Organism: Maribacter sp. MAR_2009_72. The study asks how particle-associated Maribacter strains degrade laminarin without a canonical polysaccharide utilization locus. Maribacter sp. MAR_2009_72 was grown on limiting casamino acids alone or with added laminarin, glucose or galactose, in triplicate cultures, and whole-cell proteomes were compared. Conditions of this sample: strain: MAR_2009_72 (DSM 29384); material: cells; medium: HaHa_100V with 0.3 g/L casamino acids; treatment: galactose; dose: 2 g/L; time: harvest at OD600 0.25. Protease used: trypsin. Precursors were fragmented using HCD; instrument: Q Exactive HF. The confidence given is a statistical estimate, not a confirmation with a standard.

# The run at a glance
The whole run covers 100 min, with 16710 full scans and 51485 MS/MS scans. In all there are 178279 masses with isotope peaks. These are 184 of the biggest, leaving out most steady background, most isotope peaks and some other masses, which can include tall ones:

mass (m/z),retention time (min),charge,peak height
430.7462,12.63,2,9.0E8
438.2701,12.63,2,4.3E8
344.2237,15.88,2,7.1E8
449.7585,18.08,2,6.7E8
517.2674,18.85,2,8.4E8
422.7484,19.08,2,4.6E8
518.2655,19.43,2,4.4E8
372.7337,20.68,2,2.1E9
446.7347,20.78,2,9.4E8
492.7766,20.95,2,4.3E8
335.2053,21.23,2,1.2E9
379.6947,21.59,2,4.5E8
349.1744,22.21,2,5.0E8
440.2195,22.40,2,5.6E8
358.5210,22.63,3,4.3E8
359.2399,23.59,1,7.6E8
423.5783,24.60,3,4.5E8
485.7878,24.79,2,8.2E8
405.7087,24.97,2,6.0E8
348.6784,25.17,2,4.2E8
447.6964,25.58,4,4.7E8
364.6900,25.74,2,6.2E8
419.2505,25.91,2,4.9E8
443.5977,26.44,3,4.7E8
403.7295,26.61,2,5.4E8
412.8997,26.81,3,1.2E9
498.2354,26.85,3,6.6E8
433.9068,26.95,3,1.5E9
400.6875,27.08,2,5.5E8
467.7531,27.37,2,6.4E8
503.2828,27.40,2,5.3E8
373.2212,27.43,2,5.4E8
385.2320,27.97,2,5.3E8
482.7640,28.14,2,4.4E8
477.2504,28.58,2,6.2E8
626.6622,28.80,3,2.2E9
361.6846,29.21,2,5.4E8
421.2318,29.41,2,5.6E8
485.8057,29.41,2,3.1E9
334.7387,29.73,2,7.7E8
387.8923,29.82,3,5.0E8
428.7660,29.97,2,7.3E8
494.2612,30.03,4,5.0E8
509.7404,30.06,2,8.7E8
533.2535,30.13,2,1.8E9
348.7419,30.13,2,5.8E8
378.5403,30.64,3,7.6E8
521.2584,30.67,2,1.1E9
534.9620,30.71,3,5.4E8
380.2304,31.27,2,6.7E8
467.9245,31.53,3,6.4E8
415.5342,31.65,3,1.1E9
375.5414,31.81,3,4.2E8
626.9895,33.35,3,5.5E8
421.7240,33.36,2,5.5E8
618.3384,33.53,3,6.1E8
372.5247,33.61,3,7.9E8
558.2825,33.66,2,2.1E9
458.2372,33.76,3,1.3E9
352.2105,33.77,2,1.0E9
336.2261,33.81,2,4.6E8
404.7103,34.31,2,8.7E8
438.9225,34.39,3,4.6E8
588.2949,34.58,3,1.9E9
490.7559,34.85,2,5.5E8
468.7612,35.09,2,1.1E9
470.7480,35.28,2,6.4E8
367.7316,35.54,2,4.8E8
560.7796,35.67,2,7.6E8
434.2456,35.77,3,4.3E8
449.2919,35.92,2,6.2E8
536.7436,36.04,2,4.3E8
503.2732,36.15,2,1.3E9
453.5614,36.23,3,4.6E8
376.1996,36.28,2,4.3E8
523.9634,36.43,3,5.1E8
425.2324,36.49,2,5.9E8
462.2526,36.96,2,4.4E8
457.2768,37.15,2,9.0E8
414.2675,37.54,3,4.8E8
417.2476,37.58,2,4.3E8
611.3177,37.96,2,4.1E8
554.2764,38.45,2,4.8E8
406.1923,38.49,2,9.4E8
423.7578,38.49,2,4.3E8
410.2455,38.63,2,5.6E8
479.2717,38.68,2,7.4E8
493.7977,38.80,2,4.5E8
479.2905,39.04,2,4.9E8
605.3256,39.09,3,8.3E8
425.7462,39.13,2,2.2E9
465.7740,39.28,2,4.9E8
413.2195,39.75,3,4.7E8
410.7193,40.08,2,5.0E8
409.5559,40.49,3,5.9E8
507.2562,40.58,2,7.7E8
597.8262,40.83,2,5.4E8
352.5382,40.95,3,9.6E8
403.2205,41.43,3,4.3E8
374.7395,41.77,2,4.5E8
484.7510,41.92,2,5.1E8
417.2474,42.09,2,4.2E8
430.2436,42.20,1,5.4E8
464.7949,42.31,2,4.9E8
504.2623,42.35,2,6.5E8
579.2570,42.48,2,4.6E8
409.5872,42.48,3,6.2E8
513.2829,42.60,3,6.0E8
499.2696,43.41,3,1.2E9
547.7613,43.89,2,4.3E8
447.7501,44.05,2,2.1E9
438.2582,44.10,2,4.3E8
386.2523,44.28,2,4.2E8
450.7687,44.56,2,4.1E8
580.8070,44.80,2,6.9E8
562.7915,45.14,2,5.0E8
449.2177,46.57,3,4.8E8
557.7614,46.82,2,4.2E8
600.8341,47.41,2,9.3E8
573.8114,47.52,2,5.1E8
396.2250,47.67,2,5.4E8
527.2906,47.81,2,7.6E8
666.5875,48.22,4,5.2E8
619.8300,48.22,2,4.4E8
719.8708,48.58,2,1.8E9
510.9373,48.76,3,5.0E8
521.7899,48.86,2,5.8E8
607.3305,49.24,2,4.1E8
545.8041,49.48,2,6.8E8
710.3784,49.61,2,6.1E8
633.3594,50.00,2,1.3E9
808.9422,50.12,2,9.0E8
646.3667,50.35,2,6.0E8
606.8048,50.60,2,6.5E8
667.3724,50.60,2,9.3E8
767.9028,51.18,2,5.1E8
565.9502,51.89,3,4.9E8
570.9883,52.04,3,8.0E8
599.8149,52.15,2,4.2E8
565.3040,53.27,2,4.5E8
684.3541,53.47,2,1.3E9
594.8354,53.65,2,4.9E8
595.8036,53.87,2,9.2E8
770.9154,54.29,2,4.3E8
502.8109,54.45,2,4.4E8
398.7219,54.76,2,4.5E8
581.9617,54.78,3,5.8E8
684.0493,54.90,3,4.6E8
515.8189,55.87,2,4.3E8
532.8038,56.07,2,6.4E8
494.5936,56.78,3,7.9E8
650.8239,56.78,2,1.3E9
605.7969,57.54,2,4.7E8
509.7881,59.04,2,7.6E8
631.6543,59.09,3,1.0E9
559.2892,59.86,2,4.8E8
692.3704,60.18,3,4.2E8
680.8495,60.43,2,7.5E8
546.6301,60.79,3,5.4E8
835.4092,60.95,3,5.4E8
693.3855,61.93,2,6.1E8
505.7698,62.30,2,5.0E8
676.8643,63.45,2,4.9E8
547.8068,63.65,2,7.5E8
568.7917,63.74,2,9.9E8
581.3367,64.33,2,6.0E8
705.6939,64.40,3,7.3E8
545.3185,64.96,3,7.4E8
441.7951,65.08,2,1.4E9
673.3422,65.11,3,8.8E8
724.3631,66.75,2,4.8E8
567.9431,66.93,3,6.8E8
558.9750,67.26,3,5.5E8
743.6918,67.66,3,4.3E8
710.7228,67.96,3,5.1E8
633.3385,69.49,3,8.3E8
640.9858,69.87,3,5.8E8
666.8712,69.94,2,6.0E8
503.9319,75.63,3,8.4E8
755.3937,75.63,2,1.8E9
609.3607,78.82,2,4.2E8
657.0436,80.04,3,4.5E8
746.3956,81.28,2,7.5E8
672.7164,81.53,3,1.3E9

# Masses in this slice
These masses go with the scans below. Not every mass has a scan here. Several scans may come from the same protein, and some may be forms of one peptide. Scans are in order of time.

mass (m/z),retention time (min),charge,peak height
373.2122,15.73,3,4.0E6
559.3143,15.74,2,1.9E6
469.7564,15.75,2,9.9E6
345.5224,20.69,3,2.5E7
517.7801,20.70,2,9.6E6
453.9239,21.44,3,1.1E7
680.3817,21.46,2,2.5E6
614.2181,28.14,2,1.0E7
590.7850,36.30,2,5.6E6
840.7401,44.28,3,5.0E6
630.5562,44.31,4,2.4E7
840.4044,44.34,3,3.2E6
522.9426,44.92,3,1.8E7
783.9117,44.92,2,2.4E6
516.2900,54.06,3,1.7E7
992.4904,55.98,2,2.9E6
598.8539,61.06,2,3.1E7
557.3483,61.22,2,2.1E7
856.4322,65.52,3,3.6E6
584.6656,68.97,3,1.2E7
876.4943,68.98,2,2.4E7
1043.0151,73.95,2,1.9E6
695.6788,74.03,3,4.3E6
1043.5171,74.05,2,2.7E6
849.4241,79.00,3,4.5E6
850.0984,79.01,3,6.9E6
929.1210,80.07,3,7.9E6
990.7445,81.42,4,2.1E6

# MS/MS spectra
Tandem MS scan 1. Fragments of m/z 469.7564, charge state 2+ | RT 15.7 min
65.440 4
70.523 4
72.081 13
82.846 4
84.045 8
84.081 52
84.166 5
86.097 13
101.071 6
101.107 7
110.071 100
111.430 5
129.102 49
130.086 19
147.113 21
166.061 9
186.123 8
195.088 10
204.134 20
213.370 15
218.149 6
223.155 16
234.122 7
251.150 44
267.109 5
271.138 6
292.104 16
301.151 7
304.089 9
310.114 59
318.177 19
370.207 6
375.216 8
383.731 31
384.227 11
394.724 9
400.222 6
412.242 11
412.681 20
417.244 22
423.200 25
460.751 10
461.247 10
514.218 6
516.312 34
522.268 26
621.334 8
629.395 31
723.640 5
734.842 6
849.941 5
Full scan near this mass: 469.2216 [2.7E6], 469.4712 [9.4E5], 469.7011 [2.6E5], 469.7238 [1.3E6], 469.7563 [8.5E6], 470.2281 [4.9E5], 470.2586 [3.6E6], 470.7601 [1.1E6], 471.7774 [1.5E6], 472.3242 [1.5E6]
Likeliest peptide: DGHLVVNGK
Estimated confidence: 0.99
Also possible: none
Annotation: 72.081 imm(V) | 84.081 imm(K-17) | 86.097 imm(L/I) | 101.107 imm(K) | 110.071 imm(H) | 129.102 y1-18 | 130.086 y1-17 | 147.113 y1 | 186.123 y2-18 | 195.088 int GH | 204.134 y2 | 223.155 int HL-28 | 251.150 int HL | 271.138 int VNG | 292.104 b3-18 | 301.151 y3-17 | 310.114 b3 | 318.177 y3 | 370.207 int VVNG | 375.216 y7-17^2 | 383.731 y7^2 | 400.222 y4-17 | 412.242 y8^2 | 417.244 y4 | 423.200 b4 | 460.751 prec-18^2 | 461.247 prec-17^2 | 516.312 y5 | 522.268 b5 | 621.334 b6 | 629.395 y6

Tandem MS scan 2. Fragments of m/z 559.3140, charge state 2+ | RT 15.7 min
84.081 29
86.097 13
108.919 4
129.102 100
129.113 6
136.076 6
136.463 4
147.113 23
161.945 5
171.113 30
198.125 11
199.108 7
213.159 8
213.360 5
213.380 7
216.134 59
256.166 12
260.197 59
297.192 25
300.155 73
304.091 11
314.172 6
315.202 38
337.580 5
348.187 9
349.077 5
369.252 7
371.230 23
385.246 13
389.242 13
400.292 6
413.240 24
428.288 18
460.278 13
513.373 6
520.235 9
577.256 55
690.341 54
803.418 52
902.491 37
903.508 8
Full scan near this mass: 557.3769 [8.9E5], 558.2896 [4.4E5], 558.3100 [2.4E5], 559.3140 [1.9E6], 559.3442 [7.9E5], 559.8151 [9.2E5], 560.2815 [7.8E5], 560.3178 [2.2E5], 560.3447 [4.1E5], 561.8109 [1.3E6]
Likeliest peptide: SKVILGGDNSK
Estimated confidence: 0.99
Also possible: none
Annotation: 84.081 imm(K-17) | 86.097 imm(L/I) | 129.102 y1-18 | 147.113 y1 | 171.113 int LG | 198.125 b2-18 | 199.108 b2-17 | 213.159 int VI | 216.134 b2 | 297.192 b3-18 | 315.202 b3 | 348.187 y3 | 400.292 a4 | 428.288 b4 | 520.235 y5 | 577.256 y6 | 690.341 y7 | 803.418 y8 | 902.491 y9

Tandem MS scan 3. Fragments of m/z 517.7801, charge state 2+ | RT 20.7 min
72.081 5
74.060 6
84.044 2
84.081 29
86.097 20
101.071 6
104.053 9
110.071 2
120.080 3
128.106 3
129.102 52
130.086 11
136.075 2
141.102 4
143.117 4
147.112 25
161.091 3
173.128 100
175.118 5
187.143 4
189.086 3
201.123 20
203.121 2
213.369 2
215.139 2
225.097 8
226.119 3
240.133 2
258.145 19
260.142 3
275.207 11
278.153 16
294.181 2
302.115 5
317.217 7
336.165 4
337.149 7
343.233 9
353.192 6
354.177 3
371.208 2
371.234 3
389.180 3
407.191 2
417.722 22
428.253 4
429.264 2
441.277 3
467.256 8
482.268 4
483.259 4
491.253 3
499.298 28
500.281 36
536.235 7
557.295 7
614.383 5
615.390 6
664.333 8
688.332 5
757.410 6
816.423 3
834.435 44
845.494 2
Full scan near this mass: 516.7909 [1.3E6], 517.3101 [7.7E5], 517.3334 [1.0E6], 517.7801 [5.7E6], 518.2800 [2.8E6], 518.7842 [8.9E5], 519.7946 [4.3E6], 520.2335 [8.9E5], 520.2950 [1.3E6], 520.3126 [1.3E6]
Likeliest peptide: TVGLKEEMK
Estimated confidence: 0.99
Also possible: none
Annotation: 72.081 imm(V) | 74.060 a1 | 84.044 imm(E-18) | 84.081 imm(K-17) | 86.097 imm(L/I) | 104.053 imm(M) | 129.102 y1-18 | 130.086 y1-17 | 147.112 y1 | 173.128 a2 | 201.123 b2 | 240.133 b3-18 | 258.145 b3 | 260.142 y2-18 | 278.153 y2 | 389.180 y3-18 | 407.191 y3 | 417.722 y7^2 | 467.256 y8^2 | 536.235 y4 | 664.333 y5 | 757.410 b7 | 816.423 y7-18 | 834.435 y7

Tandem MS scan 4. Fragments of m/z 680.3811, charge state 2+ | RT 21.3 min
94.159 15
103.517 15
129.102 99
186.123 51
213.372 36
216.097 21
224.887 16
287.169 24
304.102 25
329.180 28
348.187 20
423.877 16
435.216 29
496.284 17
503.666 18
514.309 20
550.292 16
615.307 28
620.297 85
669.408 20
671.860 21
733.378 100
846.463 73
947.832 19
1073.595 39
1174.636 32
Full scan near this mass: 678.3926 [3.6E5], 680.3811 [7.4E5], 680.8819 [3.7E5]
Likeliest peptide: GKTNLIIGQSGSGK
Estimated confidence: 0.99
Also possible: none
Annotation: 129.102 y1-18 | 186.123 b2 | 216.097 int TN | 287.169 b3 | 329.180 int TNL | 348.187 y4 | 435.216 y5 | 496.284 b5-18 | 620.297 y7 | 671.860 prec-17^2 | 733.378 y8 | 846.463 y9 | 1073.595 y11 | 1174.636 y12

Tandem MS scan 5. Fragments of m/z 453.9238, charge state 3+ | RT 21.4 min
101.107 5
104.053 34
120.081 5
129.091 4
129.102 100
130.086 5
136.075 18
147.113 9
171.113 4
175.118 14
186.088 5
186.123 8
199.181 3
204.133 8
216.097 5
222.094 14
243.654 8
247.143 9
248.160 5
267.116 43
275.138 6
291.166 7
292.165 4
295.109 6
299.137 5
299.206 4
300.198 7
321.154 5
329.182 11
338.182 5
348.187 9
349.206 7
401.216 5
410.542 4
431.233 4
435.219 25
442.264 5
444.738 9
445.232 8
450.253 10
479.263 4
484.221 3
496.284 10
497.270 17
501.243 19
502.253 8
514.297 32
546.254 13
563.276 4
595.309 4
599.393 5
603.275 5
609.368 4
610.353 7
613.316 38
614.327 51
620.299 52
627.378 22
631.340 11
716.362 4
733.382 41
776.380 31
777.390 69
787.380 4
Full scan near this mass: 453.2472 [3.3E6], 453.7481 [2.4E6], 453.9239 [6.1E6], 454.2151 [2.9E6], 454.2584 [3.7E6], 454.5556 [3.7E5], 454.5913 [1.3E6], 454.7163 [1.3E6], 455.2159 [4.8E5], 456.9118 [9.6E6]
Same neutral mass as scan 4, in a different charge state and at about the same time. Shared peaks include scan 4's b2, y4, y5, y7 and y8.
Likeliest peptide: GKTNLIIGQSGSGK
Estimated confidence: 0.99
Also possible: none
Annotation: 101.107 imm(K) | 129.102 y1-18 | 130.086 y1-17 | 147.113 y1 | 186.123 b2 | 204.133 y2 | 291.166 y3 | 329.182 int TNL | 348.187 y4 | 401.216 b4 | 435.219 y5 | 442.264 int TNLI | 496.284 b5-18 | 497.270 b5-17 | 514.297 b5 | 546.254 y6-17 | 563.276 y6 | 603.275 y7-17 | 609.368 b6-18 | 610.353 b6-17 | 620.299 y7 | 627.378 b6 | 716.362 y8-17 | 733.382 y8

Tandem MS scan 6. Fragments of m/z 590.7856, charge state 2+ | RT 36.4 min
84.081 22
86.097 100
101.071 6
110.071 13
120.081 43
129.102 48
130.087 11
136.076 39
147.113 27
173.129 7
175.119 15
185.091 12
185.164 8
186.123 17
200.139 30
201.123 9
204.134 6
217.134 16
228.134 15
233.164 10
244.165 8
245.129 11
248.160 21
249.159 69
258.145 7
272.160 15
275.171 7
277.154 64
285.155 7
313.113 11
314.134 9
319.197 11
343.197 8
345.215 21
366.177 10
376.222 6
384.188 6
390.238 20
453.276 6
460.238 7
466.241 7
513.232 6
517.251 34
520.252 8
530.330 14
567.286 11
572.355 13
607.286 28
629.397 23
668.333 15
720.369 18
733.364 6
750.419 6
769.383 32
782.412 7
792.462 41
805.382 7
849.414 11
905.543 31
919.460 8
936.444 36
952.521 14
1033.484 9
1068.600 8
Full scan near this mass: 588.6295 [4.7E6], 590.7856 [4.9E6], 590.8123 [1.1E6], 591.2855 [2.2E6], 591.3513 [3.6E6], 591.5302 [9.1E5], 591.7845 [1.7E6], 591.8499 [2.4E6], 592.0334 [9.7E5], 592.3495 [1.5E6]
Likeliest peptide: FPSEISGGMQK
Estimated confidence: 0.99
Also possible: none
Annotation: 84.081 imm(K-17) | 86.097 imm(L/I) | 101.071 imm(Q) | 120.081 imm(F) | 129.102 y1-18 | 130.087 y1-17 | 147.113 y1 | 217.134 a2 | 245.129 b2 | 258.145 y2-17 | 275.171 y2 | 314.134 int PSE | 517.251 y10^2 | 520.252 y5 | 607.286 y6 | 720.369 y7 | 849.414 y8 | 936.444 y9

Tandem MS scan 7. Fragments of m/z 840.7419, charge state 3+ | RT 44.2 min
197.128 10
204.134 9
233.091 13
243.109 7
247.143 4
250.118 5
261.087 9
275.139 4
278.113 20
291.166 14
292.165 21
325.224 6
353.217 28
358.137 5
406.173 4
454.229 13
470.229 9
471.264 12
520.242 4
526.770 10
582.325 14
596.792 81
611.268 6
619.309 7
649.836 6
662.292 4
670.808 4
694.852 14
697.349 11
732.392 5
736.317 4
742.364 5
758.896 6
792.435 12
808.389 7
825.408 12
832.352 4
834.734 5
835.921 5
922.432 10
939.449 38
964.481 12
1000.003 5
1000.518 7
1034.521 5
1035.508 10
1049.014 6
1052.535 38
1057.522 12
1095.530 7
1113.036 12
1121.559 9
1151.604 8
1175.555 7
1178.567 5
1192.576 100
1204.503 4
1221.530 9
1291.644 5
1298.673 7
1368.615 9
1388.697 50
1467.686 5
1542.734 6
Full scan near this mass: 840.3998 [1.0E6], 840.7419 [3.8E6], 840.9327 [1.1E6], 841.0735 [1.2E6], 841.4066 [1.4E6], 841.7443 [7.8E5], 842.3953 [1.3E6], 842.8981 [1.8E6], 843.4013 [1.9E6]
Likeliest peptide: YNQDNTLKEDFVLNQDKYSGK picked at isotope +1
Estimated confidence: 0.99
Also possible: none
Annotation: 204.134 y2 | 243.109 int NQ | 247.143 int FV | 250.118 a2 | 261.087 b2-17 | 278.113 b2 | 291.166 y3 | 292.165 int KY | 358.137 int NQD | 406.173 b3 | 454.229 y4 | 470.229 y8^2 | 520.242 int KEDF | 526.770 y9^2 | 582.325 y5 | 611.268 b10^2 | 649.836 y11^2 | 697.349 y6 | 808.389 y7-17 | 825.408 y7 | 832.352 b7-17 | 834.734 prec-17^3 | 835.921 y14^2 | 922.432 y8-17 | 939.449 y8 | 1000.003 y17^2 | 1034.521 y9-18 | 1035.508 y9-17 | 1049.014 y18-17^2 | 1052.535 y9 | 1057.522 y18^2 | 1113.036 y19-17^2 | 1121.559 y19^2 | 1151.604 y10 | 1178.567 y20^2 | 1204.503 b10-17 | 1221.530 b10 | 1298.673 y11 | 1368.615 b11 | 1467.686 b12 | 1542.734 y13

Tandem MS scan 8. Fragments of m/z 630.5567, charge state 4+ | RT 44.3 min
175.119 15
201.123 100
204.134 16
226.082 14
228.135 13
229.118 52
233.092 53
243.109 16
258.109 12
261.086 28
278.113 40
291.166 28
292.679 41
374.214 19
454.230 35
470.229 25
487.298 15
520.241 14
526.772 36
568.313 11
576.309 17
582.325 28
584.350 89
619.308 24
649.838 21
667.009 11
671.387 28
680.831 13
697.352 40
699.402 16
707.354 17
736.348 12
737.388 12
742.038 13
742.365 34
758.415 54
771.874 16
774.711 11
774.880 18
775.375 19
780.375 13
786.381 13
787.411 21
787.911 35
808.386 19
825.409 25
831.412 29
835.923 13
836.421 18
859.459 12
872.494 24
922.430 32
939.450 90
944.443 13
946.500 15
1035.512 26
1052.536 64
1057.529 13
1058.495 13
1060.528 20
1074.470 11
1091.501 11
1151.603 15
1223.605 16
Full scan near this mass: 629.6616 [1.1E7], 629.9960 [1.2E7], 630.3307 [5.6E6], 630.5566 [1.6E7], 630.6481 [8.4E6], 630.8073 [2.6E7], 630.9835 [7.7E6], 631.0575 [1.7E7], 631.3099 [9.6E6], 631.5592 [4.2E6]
Likeliest peptide: YNQDNTLKEDFVLNQDKYSGK
Estimated confidence: 0.99
Also possible: none
Annotation: 204.134 y2 | 228.135 int LN | 243.109 int NQ | 261.086 b2-17 | 278.113 b2 | 291.166 y3 | 454.230 y4 | 470.229 y8^2 | 520.241 int KEDF | 526.772 y9^2 | 576.309 y10^2 | 582.325 y5 | 649.838 y11^2 | 667.009 y17^3 | 697.352 y6 | 707.354 y12^2 | 771.874 y13^2 | 808.386 y7-17 | 825.409 y7 | 835.923 y14^2 | 836.421 y14^2 13C | 922.430 y8-17 | 939.450 y8 | 1035.512 y9-17 | 1052.536 y9 | 1057.529 y18^2 | 1151.603 y10

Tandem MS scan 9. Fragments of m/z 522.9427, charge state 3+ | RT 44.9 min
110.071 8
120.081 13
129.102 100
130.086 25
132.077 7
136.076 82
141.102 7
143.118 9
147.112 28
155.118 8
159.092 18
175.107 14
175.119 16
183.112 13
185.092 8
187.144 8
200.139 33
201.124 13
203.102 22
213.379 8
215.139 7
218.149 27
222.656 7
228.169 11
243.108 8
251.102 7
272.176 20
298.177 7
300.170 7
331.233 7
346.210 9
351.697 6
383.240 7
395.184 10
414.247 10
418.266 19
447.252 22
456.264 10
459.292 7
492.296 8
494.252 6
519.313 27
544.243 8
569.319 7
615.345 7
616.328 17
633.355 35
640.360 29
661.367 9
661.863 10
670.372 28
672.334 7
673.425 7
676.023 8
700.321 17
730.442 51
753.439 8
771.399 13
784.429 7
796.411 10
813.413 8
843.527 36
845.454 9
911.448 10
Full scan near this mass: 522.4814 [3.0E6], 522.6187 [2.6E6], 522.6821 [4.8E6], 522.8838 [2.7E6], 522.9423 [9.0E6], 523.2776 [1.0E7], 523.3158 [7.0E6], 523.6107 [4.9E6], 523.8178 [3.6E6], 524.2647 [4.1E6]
Likeliest peptide: VKWIEDYNTSIAK
Estimated confidence: 0.99
Also possible: none
Annotation: 129.102 y1-18 | 130.086 y1-17 | 136.076 imm(Y) | 147.112 y1 | 159.092 imm(W) | 200.139 y2-18 | 201.124 y2-17 | 218.149 y2 | 228.169 b2 | 331.233 y3 | 414.247 b3 | 418.266 y4 | 519.313 y5 | 544.243 int WIED | 615.345 y6-18 | 616.328 y6-17 | 633.355 y6 | 771.399 b6 | 796.411 y7 | 911.448 y8

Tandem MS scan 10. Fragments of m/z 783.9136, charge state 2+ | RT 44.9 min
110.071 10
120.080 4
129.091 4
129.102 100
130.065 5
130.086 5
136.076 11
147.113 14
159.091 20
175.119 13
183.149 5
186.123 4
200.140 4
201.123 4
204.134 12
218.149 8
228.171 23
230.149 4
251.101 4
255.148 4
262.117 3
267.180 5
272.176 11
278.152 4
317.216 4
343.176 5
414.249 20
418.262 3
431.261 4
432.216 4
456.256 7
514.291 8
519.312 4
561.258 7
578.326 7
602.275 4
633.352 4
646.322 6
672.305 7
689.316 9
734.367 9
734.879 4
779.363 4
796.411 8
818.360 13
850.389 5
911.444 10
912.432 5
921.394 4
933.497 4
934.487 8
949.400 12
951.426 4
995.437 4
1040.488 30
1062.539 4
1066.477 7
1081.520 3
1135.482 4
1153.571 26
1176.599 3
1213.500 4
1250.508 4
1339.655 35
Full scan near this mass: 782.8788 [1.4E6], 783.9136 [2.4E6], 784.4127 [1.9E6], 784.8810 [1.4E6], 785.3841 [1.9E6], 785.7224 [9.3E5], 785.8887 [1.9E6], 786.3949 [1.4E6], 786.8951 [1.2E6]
Same neutral mass as scan 9, at another charge and at about the same time. Shared peaks include scan 9's b3, y1, y2, y4, y5, y6, y7 and y8.
Likeliest peptide: VKWIEDYNTSIAK
Estimated confidence: 0.99
Also possible: none
Annotation: 129.102 y1-18 | 130.086 y1-17 | 136.076 imm(Y) | 147.113 y1 | 159.091 imm(W) | 200.140 y2-18 | 201.123 y2-17 | 218.149 y2 | 228.171 b2 | 414.249 b3 | 418.262 y4 | 519.312 y5 | 633.352 y6 | 734.367 y12^2 | 796.411 y7 | 911.444 y8 | 1040.488 y9 | 1153.571 y10 | 1339.655 y11
Probable co-eluting peptide: IGEVHDGAATM(ox)DWMEQEQER (3+), giving 175.119 y1 | 432.216 y3 | 561.258 y4 | 689.316 y5 | 779.363 b8 | 818.360 y6 | 949.400 y7 | 1135.482 y8 | 1250.508 y9

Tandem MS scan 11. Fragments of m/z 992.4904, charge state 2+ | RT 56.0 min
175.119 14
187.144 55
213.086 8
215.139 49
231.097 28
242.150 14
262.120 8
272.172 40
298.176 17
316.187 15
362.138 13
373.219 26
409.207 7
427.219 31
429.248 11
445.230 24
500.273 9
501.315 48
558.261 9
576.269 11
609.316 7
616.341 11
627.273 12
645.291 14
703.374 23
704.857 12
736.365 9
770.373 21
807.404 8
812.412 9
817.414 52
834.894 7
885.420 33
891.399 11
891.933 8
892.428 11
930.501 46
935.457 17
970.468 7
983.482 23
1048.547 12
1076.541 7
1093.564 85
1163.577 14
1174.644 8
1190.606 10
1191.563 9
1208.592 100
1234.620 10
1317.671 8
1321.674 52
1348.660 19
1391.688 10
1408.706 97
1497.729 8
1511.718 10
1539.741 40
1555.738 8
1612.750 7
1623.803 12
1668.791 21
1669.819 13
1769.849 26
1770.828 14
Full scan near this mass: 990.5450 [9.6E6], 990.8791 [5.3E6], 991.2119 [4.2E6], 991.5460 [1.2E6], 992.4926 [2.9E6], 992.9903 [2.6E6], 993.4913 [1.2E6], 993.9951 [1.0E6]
Likeliest peptide: TLTEMSLDYLNSDKTPR
Estimated confidence: 0.99
Also possible: none
Annotation: 175.119 y1 | 187.144 a2 | 213.086 int TE-18 | 215.139 b2 | 231.097 int TE | 272.172 y2 | 298.176 b3-18 | 316.187 b3 | 362.138 int TEM | 373.219 y3 | 427.219 b4-18 | 445.230 b4 | 501.315 y4 | 558.261 b5-18 | 576.269 b5 | 616.341 y5 | 645.291 b6-18 | 703.374 y6 | 704.857 y12^2 | 770.373 y13^2 | 817.414 y7 | 834.894 y14^2 | 885.420 y15^2 | 930.501 y8 | 983.482 prec-18^2 | 1076.541 y9-17 | 1093.564 y9 | 1191.563 y10-17 | 1208.592 y10 | 1321.674 y11 | 1391.688 y12-17 | 1408.706 y12 | 1539.741 y13 | 1668.791 y14 | 1769.849 y15

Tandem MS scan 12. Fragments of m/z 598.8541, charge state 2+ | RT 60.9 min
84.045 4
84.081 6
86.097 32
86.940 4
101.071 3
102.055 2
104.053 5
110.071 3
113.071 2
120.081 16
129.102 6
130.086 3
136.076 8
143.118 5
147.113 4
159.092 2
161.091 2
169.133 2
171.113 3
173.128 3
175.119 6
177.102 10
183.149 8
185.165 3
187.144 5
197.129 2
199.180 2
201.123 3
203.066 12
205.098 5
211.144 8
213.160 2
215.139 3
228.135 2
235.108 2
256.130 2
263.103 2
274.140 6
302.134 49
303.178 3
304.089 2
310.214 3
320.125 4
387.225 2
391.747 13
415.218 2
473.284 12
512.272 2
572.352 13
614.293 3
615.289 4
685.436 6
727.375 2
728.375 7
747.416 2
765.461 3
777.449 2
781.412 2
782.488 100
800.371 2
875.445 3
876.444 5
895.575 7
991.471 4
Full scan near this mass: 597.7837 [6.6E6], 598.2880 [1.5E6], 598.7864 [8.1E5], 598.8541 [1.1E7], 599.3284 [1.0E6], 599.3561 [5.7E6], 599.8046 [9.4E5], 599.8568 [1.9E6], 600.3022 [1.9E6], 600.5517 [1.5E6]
Likeliest peptide: SDVLPLVGIGAR
Estimated confidence: 0.99
Also possible: none
Annotation: 86.097 imm(L/I) | 143.118 int GI-28 | 171.113 int GI | 175.119 y1 | 183.149 int LP-28 | 185.165 int VL-28 | 203.066 b2 | 211.144 int LP | 213.160 int VL | 228.135 int GIG | 274.140 a3 | 302.134 b3 | 303.178 y3 | 310.214 int VLP | 387.225 a4 | 391.747 y8^2 | 415.218 b4 | 473.284 y5 | 512.272 b5 | 572.352 y6 | 685.436 y7 | 765.461 y8-17 | 782.488 y8 | 895.575 y9

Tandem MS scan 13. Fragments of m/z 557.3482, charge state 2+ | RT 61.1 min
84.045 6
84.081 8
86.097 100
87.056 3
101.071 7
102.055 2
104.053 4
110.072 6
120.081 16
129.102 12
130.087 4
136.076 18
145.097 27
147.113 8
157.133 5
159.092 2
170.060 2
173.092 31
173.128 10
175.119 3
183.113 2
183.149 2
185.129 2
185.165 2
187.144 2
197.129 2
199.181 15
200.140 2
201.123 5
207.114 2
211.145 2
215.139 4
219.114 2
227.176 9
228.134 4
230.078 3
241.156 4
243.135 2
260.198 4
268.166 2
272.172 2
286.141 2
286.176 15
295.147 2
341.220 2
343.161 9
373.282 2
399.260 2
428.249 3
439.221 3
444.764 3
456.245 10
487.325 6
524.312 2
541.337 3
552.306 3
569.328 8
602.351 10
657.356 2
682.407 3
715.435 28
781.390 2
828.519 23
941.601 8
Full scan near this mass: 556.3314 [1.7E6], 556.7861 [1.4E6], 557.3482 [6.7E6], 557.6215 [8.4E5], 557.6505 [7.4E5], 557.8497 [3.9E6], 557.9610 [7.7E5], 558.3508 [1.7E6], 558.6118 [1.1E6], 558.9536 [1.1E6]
Likeliest peptide: TAILIDNLIK
Estimated confidence: 0.99
Also possible: none
Annotation: 84.081 imm(K-17) | 86.097 imm(L/I) | 87.056 imm(N) | 129.102 y1-18 | 130.087 y1-17 | 145.097 a2 | 147.113 y1 | 157.133 int AI-28 | 173.092 b2 | 185.129 int AI | 199.181 int IL-28 | 200.140 int NL-28 | 227.176 int IL | 228.134 int NL | 230.078 int DN | 260.198 y2 | 268.166 b3-18 | 286.176 b3 | 341.220 int NLI | 343.161 int IDN | 373.282 y3 | 399.260 b4 | 456.245 int LIDN | 487.325 y4 | 602.351 y5 | 715.435 y6 | 828.519 y7 | 941.601 y8

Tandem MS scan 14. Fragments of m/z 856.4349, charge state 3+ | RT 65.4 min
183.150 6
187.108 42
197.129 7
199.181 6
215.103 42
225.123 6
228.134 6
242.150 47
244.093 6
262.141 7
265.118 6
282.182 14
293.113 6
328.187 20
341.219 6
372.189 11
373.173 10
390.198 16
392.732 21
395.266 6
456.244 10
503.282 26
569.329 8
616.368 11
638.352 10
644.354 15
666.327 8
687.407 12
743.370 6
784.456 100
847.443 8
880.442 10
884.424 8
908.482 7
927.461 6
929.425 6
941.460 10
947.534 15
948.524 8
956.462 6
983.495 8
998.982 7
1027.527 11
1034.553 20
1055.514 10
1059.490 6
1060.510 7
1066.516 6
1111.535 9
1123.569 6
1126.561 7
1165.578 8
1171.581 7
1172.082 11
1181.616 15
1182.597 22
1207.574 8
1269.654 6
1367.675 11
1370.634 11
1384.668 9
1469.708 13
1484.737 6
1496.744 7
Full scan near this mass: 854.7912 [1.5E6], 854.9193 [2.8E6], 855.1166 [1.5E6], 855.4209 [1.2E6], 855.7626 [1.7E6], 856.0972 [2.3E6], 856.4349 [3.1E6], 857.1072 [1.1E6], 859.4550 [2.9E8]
Likeliest peptide: DVLQLENEKEGEFSYPAIIQDK picked at isotope +2
Estimated confidence: 0.99
Also possible: none
Annotation: 187.108 a2 | 215.103 b2 | 242.150 int LQ | 244.093 int EN | 262.141 y2 | 282.182 int PAI | 328.187 b3 | 341.219 int VLQ | 372.189 y3-18 | 373.173 y3-17 | 390.198 y3 | 392.732 y7^2 | 395.266 int PAII | 456.244 b4 | 503.282 y4 | 569.329 b5 | 616.368 y5 | 638.352 int PAIIQD | 687.407 y6 | 784.456 y7 | 941.460 b8 | 947.534 y8 | 998.982 y17^2 | 1034.553 y9 | 1055.514 y18^2 | 1181.616 y10 | 1367.675 y12 | 1384.668 b12 | 1496.744 y13

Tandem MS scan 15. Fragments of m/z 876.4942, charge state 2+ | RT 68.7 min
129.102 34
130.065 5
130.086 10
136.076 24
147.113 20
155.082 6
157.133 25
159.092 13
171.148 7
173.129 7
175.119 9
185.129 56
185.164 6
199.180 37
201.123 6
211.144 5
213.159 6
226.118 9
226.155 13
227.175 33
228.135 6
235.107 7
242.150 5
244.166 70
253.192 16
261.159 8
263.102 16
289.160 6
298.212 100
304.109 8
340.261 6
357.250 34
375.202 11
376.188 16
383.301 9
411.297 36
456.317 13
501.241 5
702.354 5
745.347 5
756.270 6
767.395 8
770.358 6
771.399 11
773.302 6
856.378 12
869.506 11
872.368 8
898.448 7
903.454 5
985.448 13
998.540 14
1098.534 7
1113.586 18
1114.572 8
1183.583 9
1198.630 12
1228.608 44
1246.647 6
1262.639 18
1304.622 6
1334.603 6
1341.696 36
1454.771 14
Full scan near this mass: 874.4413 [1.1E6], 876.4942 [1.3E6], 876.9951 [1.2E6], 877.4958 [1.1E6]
Likeliest peptide: AIILLDDEGNEIVLPK
Estimated confidence: 0.99
Also possible: none
Annotation: 129.102 y1-18 | 130.086 y1-17 | 147.113 y1 | 157.133 a2 | 185.129 b2 | 185.164 int IV-28 | 199.180 int II-28 | 211.144 int LP | 213.159 int IV | 226.155 y2-18 | 227.175 int II | 244.166 y2 | 298.212 b3 | 340.261 int IIL | 357.250 y3 | 383.301 a4 | 411.297 b4 | 456.317 y4 | 869.506 y8 | 1113.586 y10 | 1183.583 b11 | 1228.608 y11 | 1341.696 y12 | 1454.771 y13

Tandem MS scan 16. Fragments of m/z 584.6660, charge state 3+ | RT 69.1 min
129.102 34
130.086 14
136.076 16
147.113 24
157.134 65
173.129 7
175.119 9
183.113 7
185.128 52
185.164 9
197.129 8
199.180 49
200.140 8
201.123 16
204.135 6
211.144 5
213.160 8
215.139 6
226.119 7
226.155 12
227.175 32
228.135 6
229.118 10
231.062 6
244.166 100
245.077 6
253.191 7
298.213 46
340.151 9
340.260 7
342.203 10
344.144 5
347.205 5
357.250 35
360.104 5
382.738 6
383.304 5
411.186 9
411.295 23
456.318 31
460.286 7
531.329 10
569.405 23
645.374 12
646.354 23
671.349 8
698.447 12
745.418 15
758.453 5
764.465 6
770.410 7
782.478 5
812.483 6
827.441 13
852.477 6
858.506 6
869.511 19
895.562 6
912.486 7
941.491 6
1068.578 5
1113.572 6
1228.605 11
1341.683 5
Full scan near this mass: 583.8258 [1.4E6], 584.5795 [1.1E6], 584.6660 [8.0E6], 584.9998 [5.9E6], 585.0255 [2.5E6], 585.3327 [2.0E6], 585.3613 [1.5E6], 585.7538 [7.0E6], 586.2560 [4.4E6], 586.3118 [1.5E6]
Same neutral mass as scan 15, in a different charge state and at about the same time. The peaks in common include scan 15's y1, y2, y3, y4, y8, y10, y11 and y12.
Likeliest peptide: AIILLDDEGNEIVLPK
Estimated confidence: 0.99
Also possible: none
Annotation: 129.102 y1-18 | 130.086 y1-17 | 147.113 y1 | 157.134 a2 | 185.128 b2 | 185.164 int IV-28 | 199.180 int II-28 | 201.123 int LD-28 | 211.144 int LP | 213.160 int IV | 226.155 y2-18 | 227.175 int II | 229.118 int LD | 231.062 int DD | 244.166 y2 | 245.077 int DE | 298.213 b3 | 340.260 int IIL | 342.203 int LLD | 344.144 int LDD | 357.250 y3 | 360.104 int DDE | 383.304 a4 | 411.295 b4 | 456.318 y4 | 569.405 y5 | 671.349 y12^2 | 698.447 y6 | 812.483 y7 | 852.477 y8-17 | 869.511 y8 | 1113.572 y10 | 1228.605 y11 | 1341.683 y12

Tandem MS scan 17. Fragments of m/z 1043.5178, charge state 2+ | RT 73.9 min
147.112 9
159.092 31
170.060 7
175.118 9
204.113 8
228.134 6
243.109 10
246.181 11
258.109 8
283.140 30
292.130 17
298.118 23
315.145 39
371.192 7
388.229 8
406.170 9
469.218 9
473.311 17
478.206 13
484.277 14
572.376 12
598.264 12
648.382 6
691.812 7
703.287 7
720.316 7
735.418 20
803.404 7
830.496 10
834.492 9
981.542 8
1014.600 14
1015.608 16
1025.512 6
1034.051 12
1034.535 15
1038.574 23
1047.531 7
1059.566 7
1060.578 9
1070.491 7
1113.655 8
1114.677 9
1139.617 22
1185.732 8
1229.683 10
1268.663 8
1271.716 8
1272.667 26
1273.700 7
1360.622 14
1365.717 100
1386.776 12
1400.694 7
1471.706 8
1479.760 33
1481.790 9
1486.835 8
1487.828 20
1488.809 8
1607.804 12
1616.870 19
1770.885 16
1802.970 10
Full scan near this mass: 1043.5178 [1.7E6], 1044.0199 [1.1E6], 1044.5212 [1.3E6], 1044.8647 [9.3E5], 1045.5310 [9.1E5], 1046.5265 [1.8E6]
Likeliest peptide: WQYQNPETGFVSFLNVR picked at isotope +1
Estimated confidence: 0.99
Also possible: none
Annotation: 159.092 imm(W) | 175.118 y1 | 228.134 int LN | 243.109 int QN | 292.130 int QY | 298.118 b2-17 | 315.145 b2 | 388.229 y3 | 406.170 int YQN | 478.206 b3 | 648.382 y5 | 703.287 b5-17 | 720.316 b5 | 735.418 y6 | 834.492 y7 | 981.542 y8 | 1038.574 y9 | 1139.617 y10 | 1268.663 y11 | 1365.717 y12 | 1479.760 y13 | 1607.804 y14 | 1770.885 y15

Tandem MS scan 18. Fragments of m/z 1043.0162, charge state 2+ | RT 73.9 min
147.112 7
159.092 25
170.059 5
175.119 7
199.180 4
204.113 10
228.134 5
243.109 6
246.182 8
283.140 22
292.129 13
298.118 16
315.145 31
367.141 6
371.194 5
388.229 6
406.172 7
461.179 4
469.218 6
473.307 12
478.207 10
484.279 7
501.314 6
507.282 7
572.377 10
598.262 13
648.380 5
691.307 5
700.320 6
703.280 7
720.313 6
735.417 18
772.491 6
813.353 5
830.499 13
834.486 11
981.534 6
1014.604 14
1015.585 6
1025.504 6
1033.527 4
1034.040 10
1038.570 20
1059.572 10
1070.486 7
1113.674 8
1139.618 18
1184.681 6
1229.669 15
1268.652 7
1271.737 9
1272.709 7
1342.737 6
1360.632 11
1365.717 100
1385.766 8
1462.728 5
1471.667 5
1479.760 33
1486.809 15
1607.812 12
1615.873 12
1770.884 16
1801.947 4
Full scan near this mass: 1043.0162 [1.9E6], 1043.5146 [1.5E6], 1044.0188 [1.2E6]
Likeliest peptide: WQYQNPETGFVSFLNVR
Estimated confidence: 0.99
Also possible: none
Annotation: 159.092 imm(W) | 175.119 y1 | 228.134 int LN | 243.109 int QN | 292.129 int QY | 298.118 b2-17 | 315.145 b2 | 388.229 y3 | 406.172 int YQN | 461.179 b3-17 | 478.207 b3 | 501.314 y4 | 648.380 y5 | 703.280 b5-17 | 720.313 b5 | 735.417 y6 | 834.486 y7 | 1038.570 y9 | 1139.618 y10 | 1268.652 y11 | 1365.717 y12 | 1462.728 y13-17 | 1479.760 y13 | 1607.812 y14 | 1770.884 y15

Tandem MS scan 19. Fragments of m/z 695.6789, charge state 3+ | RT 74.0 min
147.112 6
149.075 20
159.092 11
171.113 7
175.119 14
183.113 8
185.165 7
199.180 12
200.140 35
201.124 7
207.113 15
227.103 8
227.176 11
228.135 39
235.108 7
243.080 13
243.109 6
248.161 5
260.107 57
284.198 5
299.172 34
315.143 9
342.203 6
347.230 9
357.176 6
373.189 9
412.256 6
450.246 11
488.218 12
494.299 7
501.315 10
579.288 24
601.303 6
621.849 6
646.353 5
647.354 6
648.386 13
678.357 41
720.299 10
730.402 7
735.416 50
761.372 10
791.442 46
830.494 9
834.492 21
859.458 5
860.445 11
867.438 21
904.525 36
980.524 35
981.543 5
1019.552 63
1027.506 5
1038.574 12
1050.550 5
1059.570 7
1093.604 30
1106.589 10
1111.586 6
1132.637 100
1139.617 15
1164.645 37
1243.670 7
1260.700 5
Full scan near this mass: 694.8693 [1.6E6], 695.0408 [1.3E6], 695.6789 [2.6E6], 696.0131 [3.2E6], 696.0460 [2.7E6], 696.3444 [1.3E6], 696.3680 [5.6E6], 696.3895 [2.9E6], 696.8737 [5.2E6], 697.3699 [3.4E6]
Same neutral mass as scan 18, in a different charge state and at about the same time. The peaks in common include that scan's b5, y1, y4, y5, y6, y7, y9 and y10.
Likeliest peptide: WQYQNPETGFVSFLNVR
Estimated confidence: 0.99
Also possible: none
Annotation: 159.092 imm(W) | 175.119 y1 | 315.143 b2 | 501.315 y4 | 648.386 y5 | 720.299 b5 | 735.416 y6 | 834.492 y7 | 981.543 y8 | 1038.574 y9 | 1139.617 y10
Probable co-eluting peptide: MQLDLLVEQFR (2+), giving 260.107 b2 | 373.189 b3 | 450.246 y3 | 488.218 b4 | 579.288 y4 | 601.303 b5 | 678.357 y5 | 791.442 y6 | 904.525 y7 | 1019.552 y8 | 1132.637 y9 | 1260.700 y10

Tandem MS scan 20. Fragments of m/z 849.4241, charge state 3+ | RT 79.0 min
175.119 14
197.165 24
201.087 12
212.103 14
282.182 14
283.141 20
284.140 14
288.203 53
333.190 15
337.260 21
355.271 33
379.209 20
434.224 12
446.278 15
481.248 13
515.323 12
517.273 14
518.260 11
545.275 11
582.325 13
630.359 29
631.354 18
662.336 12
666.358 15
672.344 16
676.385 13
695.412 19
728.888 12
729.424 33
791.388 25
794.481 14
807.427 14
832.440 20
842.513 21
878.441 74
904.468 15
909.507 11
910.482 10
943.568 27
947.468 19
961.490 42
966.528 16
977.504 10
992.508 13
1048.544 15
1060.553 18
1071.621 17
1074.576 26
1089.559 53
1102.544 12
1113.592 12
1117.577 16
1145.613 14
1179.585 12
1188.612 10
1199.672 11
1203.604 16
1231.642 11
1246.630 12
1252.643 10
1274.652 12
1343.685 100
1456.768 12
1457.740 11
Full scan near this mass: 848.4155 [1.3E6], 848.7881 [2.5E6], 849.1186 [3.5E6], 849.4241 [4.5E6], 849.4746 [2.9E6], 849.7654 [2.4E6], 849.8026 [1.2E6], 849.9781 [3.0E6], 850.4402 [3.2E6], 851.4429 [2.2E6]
Likeliest peptide: DGKPLALVDGFTENPNAMMVLWK
Estimated confidence: 0.90
Also possible: none
Annotation: 282.182 int PLA | 283.141 b3-18 | 333.190 y2 | 446.278 y3 | 582.325 b6 | 672.344 b13^2 | 676.385 y5 | 695.412 b7 | 794.481 b8 | 807.427 y6 | 909.507 b9 | 966.528 b10 | 992.508 y8 | 1089.559 y9 | 1113.592 b11 | 1203.604 y10 | 1343.685 b13 | 1457.740 b14
Probable co-eluting peptide: KLLPWIDGLLDASEK (2+), giving 355.271 b3 | 434.224 y4 | 662.336 y6 | 832.440 y8 | 947.468 y9 | 1060.553 y10 | 1246.630 y11 | 1456.768 y13

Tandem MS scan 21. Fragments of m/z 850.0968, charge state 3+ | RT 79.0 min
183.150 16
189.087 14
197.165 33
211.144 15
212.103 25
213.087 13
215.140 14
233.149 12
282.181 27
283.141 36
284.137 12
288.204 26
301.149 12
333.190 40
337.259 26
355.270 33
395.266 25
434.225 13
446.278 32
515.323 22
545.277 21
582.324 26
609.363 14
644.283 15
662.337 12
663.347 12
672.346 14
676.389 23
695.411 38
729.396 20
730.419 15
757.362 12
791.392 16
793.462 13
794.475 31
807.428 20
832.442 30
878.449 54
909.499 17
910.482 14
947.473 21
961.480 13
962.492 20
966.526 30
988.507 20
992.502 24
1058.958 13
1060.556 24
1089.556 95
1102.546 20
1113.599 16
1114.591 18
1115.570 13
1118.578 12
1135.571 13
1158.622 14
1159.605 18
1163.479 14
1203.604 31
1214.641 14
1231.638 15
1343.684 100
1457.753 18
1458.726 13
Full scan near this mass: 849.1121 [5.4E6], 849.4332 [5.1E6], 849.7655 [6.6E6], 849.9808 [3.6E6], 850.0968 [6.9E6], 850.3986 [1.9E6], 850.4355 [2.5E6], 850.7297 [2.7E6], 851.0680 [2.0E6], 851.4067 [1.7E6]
Likeliest peptide: DGKPLALVDGFTENPNAMMVLWK picked at isotope +2
Estimated confidence: 0.95
Also possible: none
Annotation: 183.150 int PL-28 | 211.144 int PL | 212.103 int NP | 282.181 int PLA | 283.141 b3-18 | 301.149 b3 | 333.190 y2 | 395.266 int PLAL | 446.278 y3 | 545.277 y9^2 | 582.324 b6 | 609.363 int PLALVD | 663.347 b13-18^2 | 672.346 b13^2 | 676.389 y5 | 695.411 b7 | 794.475 b8 | 807.428 y6 | 878.449 y7 | 909.499 b9 | 966.526 b10 | 992.502 y8 | 1089.556 y9 | 1113.599 b11 | 1203.604 y10 | 1214.641 b12 | 1343.684 b13 | 1457.753 b14

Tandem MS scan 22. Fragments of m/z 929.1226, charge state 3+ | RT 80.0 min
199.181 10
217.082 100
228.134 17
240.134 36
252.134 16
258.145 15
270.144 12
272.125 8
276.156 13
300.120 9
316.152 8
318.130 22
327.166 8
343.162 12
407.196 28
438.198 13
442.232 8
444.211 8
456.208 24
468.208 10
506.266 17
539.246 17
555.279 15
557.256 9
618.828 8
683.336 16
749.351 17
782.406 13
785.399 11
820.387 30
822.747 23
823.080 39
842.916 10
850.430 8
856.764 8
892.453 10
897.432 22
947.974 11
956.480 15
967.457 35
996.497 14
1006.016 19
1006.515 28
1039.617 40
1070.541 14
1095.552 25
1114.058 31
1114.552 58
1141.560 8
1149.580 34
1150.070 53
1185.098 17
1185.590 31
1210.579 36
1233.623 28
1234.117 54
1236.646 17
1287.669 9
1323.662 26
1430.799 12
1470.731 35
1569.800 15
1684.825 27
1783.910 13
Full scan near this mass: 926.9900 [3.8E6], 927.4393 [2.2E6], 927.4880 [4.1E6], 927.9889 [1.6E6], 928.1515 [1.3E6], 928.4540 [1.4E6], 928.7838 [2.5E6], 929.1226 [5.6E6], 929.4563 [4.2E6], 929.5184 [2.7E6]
Likeliest peptide: TDTPAASEVQVDVFIDKFANEVMEK picked at isotope +2
Estimated confidence: 0.99
Also possible: none
Annotation: 217.082 b2 | 228.134 int VQ | 240.134 int PAA | 252.134 int TPA-18 | 258.145 y2-18 | 270.144 int TPA | 276.156 y2 | 300.120 b3-18 | 316.152 int SEV | 318.130 b3 | 327.166 int PAAS | 343.162 int QVD | 407.196 y3 | 442.232 int VQVD | 444.211 int SEVQ | 456.208 int PAASE | 468.208 b5-18 | 506.266 y4 | 539.246 b6-18 | 555.279 int PAASEV | 557.256 b6 | 749.351 y6 | 785.399 y13^2 | 820.387 y7 | 822.747 y22^3 | 823.080 y22^3 13C | 842.916 y14^2 | 892.453 y15^2 | 947.974 y16-17^2 | 956.480 y16^2 | 967.457 y8 | 1006.016 y17^2 | 1006.515 y17^2 13C | 1070.541 y18^2 | 1095.552 y9 | 1114.058 y19^2 | 1114.552 y19^2 13C | 1149.580 y20^2 | 1185.098 y21^2 | 1185.590 y21^2 13C | 1210.579 y10 | 1233.623 y22^2 | 1234.117 y22^2 13C | 1323.662 y11 | 1470.731 y12 | 1569.800 y13 | 1684.825 y14 | 1783.910 y15

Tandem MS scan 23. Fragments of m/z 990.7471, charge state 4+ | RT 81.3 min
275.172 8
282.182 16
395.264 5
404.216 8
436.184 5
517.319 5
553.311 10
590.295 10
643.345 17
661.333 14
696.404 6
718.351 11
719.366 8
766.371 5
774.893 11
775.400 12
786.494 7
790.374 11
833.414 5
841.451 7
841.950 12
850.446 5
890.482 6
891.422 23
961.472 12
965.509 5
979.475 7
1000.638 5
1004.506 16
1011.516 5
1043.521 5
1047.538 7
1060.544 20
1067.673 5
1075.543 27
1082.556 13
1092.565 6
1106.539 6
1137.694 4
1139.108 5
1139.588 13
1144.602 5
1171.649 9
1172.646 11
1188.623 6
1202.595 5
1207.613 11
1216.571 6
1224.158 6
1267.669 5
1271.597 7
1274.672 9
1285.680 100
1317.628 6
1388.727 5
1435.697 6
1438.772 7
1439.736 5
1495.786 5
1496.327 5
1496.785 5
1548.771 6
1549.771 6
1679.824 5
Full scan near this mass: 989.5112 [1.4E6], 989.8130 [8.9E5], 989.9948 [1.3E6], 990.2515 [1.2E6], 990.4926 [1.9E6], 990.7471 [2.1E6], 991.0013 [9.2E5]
Likeliest peptide: KFQLSDDQVFNNIMNYGNTTAASIPIALTEAWEAGK picked at isotope +2
Estimated confidence: 0.85
Also possible: none of these, 0.15
Annotation: 275.172 y3 | 282.182 int PIA | 395.264 int IPIA | 404.216 y4 | 436.184 int YGNT | 517.319 b4 | 590.295 y5 | 643.345 y12^2 | 661.333 y6 | 719.366 b6 | 790.374 y7 | 891.422 y8 | 979.475 b16^2 | 1004.506 y9 | 1043.521 b9-18 | 1075.543 y10 | 1082.556 y21^2 | 1139.588 y22^2 | 1188.623 y11 | 1267.669 y12-18 | 1271.597 b23-18^2 | 1285.680 y12 | 1549.771 b13

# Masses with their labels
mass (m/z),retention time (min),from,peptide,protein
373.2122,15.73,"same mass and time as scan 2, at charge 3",SKVILGGDNSK,-
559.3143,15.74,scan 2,SKVILGGDNSK,-
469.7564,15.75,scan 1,DGHLVVNGK,-
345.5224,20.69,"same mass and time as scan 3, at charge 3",TVGLKEEMK,-
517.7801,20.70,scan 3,TVGLKEEMK,-
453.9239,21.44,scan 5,GKTNLIIGQSGSGK,Phospholipid/cholesterol/gamma-HCH transport system ATP-binding protein (A0ABY0TZX7)
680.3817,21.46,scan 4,GKTNLIIGQSGSGK,Phospholipid/cholesterol/gamma-HCH transport system ATP-binding protein (A0ABY0TZX7)
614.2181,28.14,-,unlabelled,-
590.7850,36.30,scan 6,FPSEISGGMQK,Phospholipid/cholesterol/gamma-HCH transport system ATP-binding protein (A0ABY0TZX7)
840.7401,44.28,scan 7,YNQDNTLKEDFVLNQDKYSGK picked at isotope +1,-
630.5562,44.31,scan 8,YNQDNTLKEDFVLNQDKYSGK,-
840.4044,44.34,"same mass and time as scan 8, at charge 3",YNQDNTLKEDFVLNQDKYSGK,-
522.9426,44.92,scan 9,VKWIEDYNTSIAK,-
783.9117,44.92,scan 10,VKWIEDYNTSIAK,-
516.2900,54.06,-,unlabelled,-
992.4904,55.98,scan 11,TLTEMSLDYLNSDKTPR,-
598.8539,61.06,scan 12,SDVLPLVGIGAR,-
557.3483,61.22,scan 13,TAILIDNLIK,Phospholipid/cholesterol/gamma-HCH transport system ATP-binding protein (A0ABY0TZX7)
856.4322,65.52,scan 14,DVLQLENEKEGEFSYPAIIQDK picked at isotope +2,-
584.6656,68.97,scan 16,AIILLDDEGNEIVLPK,-
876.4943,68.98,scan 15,AIILLDDEGNEIVLPK,-
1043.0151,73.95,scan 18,WQYQNPETGFVSFLNVR,-
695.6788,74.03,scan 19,WQYQNPETGFVSFLNVR,-
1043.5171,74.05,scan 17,WQYQNPETGFVSFLNVR picked at isotope +1,-
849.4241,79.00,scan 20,DGKPLALVDGFTENPNAMMVLWK,-
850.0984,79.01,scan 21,DGKPLALVDGFTENPNAMMVLWK picked at isotope +2,-
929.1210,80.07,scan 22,TDTPAASEVQVDVFIDKFANEVMEK picked at isotope +2,-
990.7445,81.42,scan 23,KFQLSDDQVFNNIMNYGNTTAASIPIALTEAWEAGK picked at isotope +2,-

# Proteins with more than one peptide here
- Scans 4, 5, 6 and 13: 3 peptides of Phospholipid/cholesterol/gamma-HCH transport system ATP-binding protein (SAMN05192545_0256, A0ABY0TZX7, Maribacter dokdonensis). These scans cover residues 27-40, 134-144 and 172-181 of its 255 residues.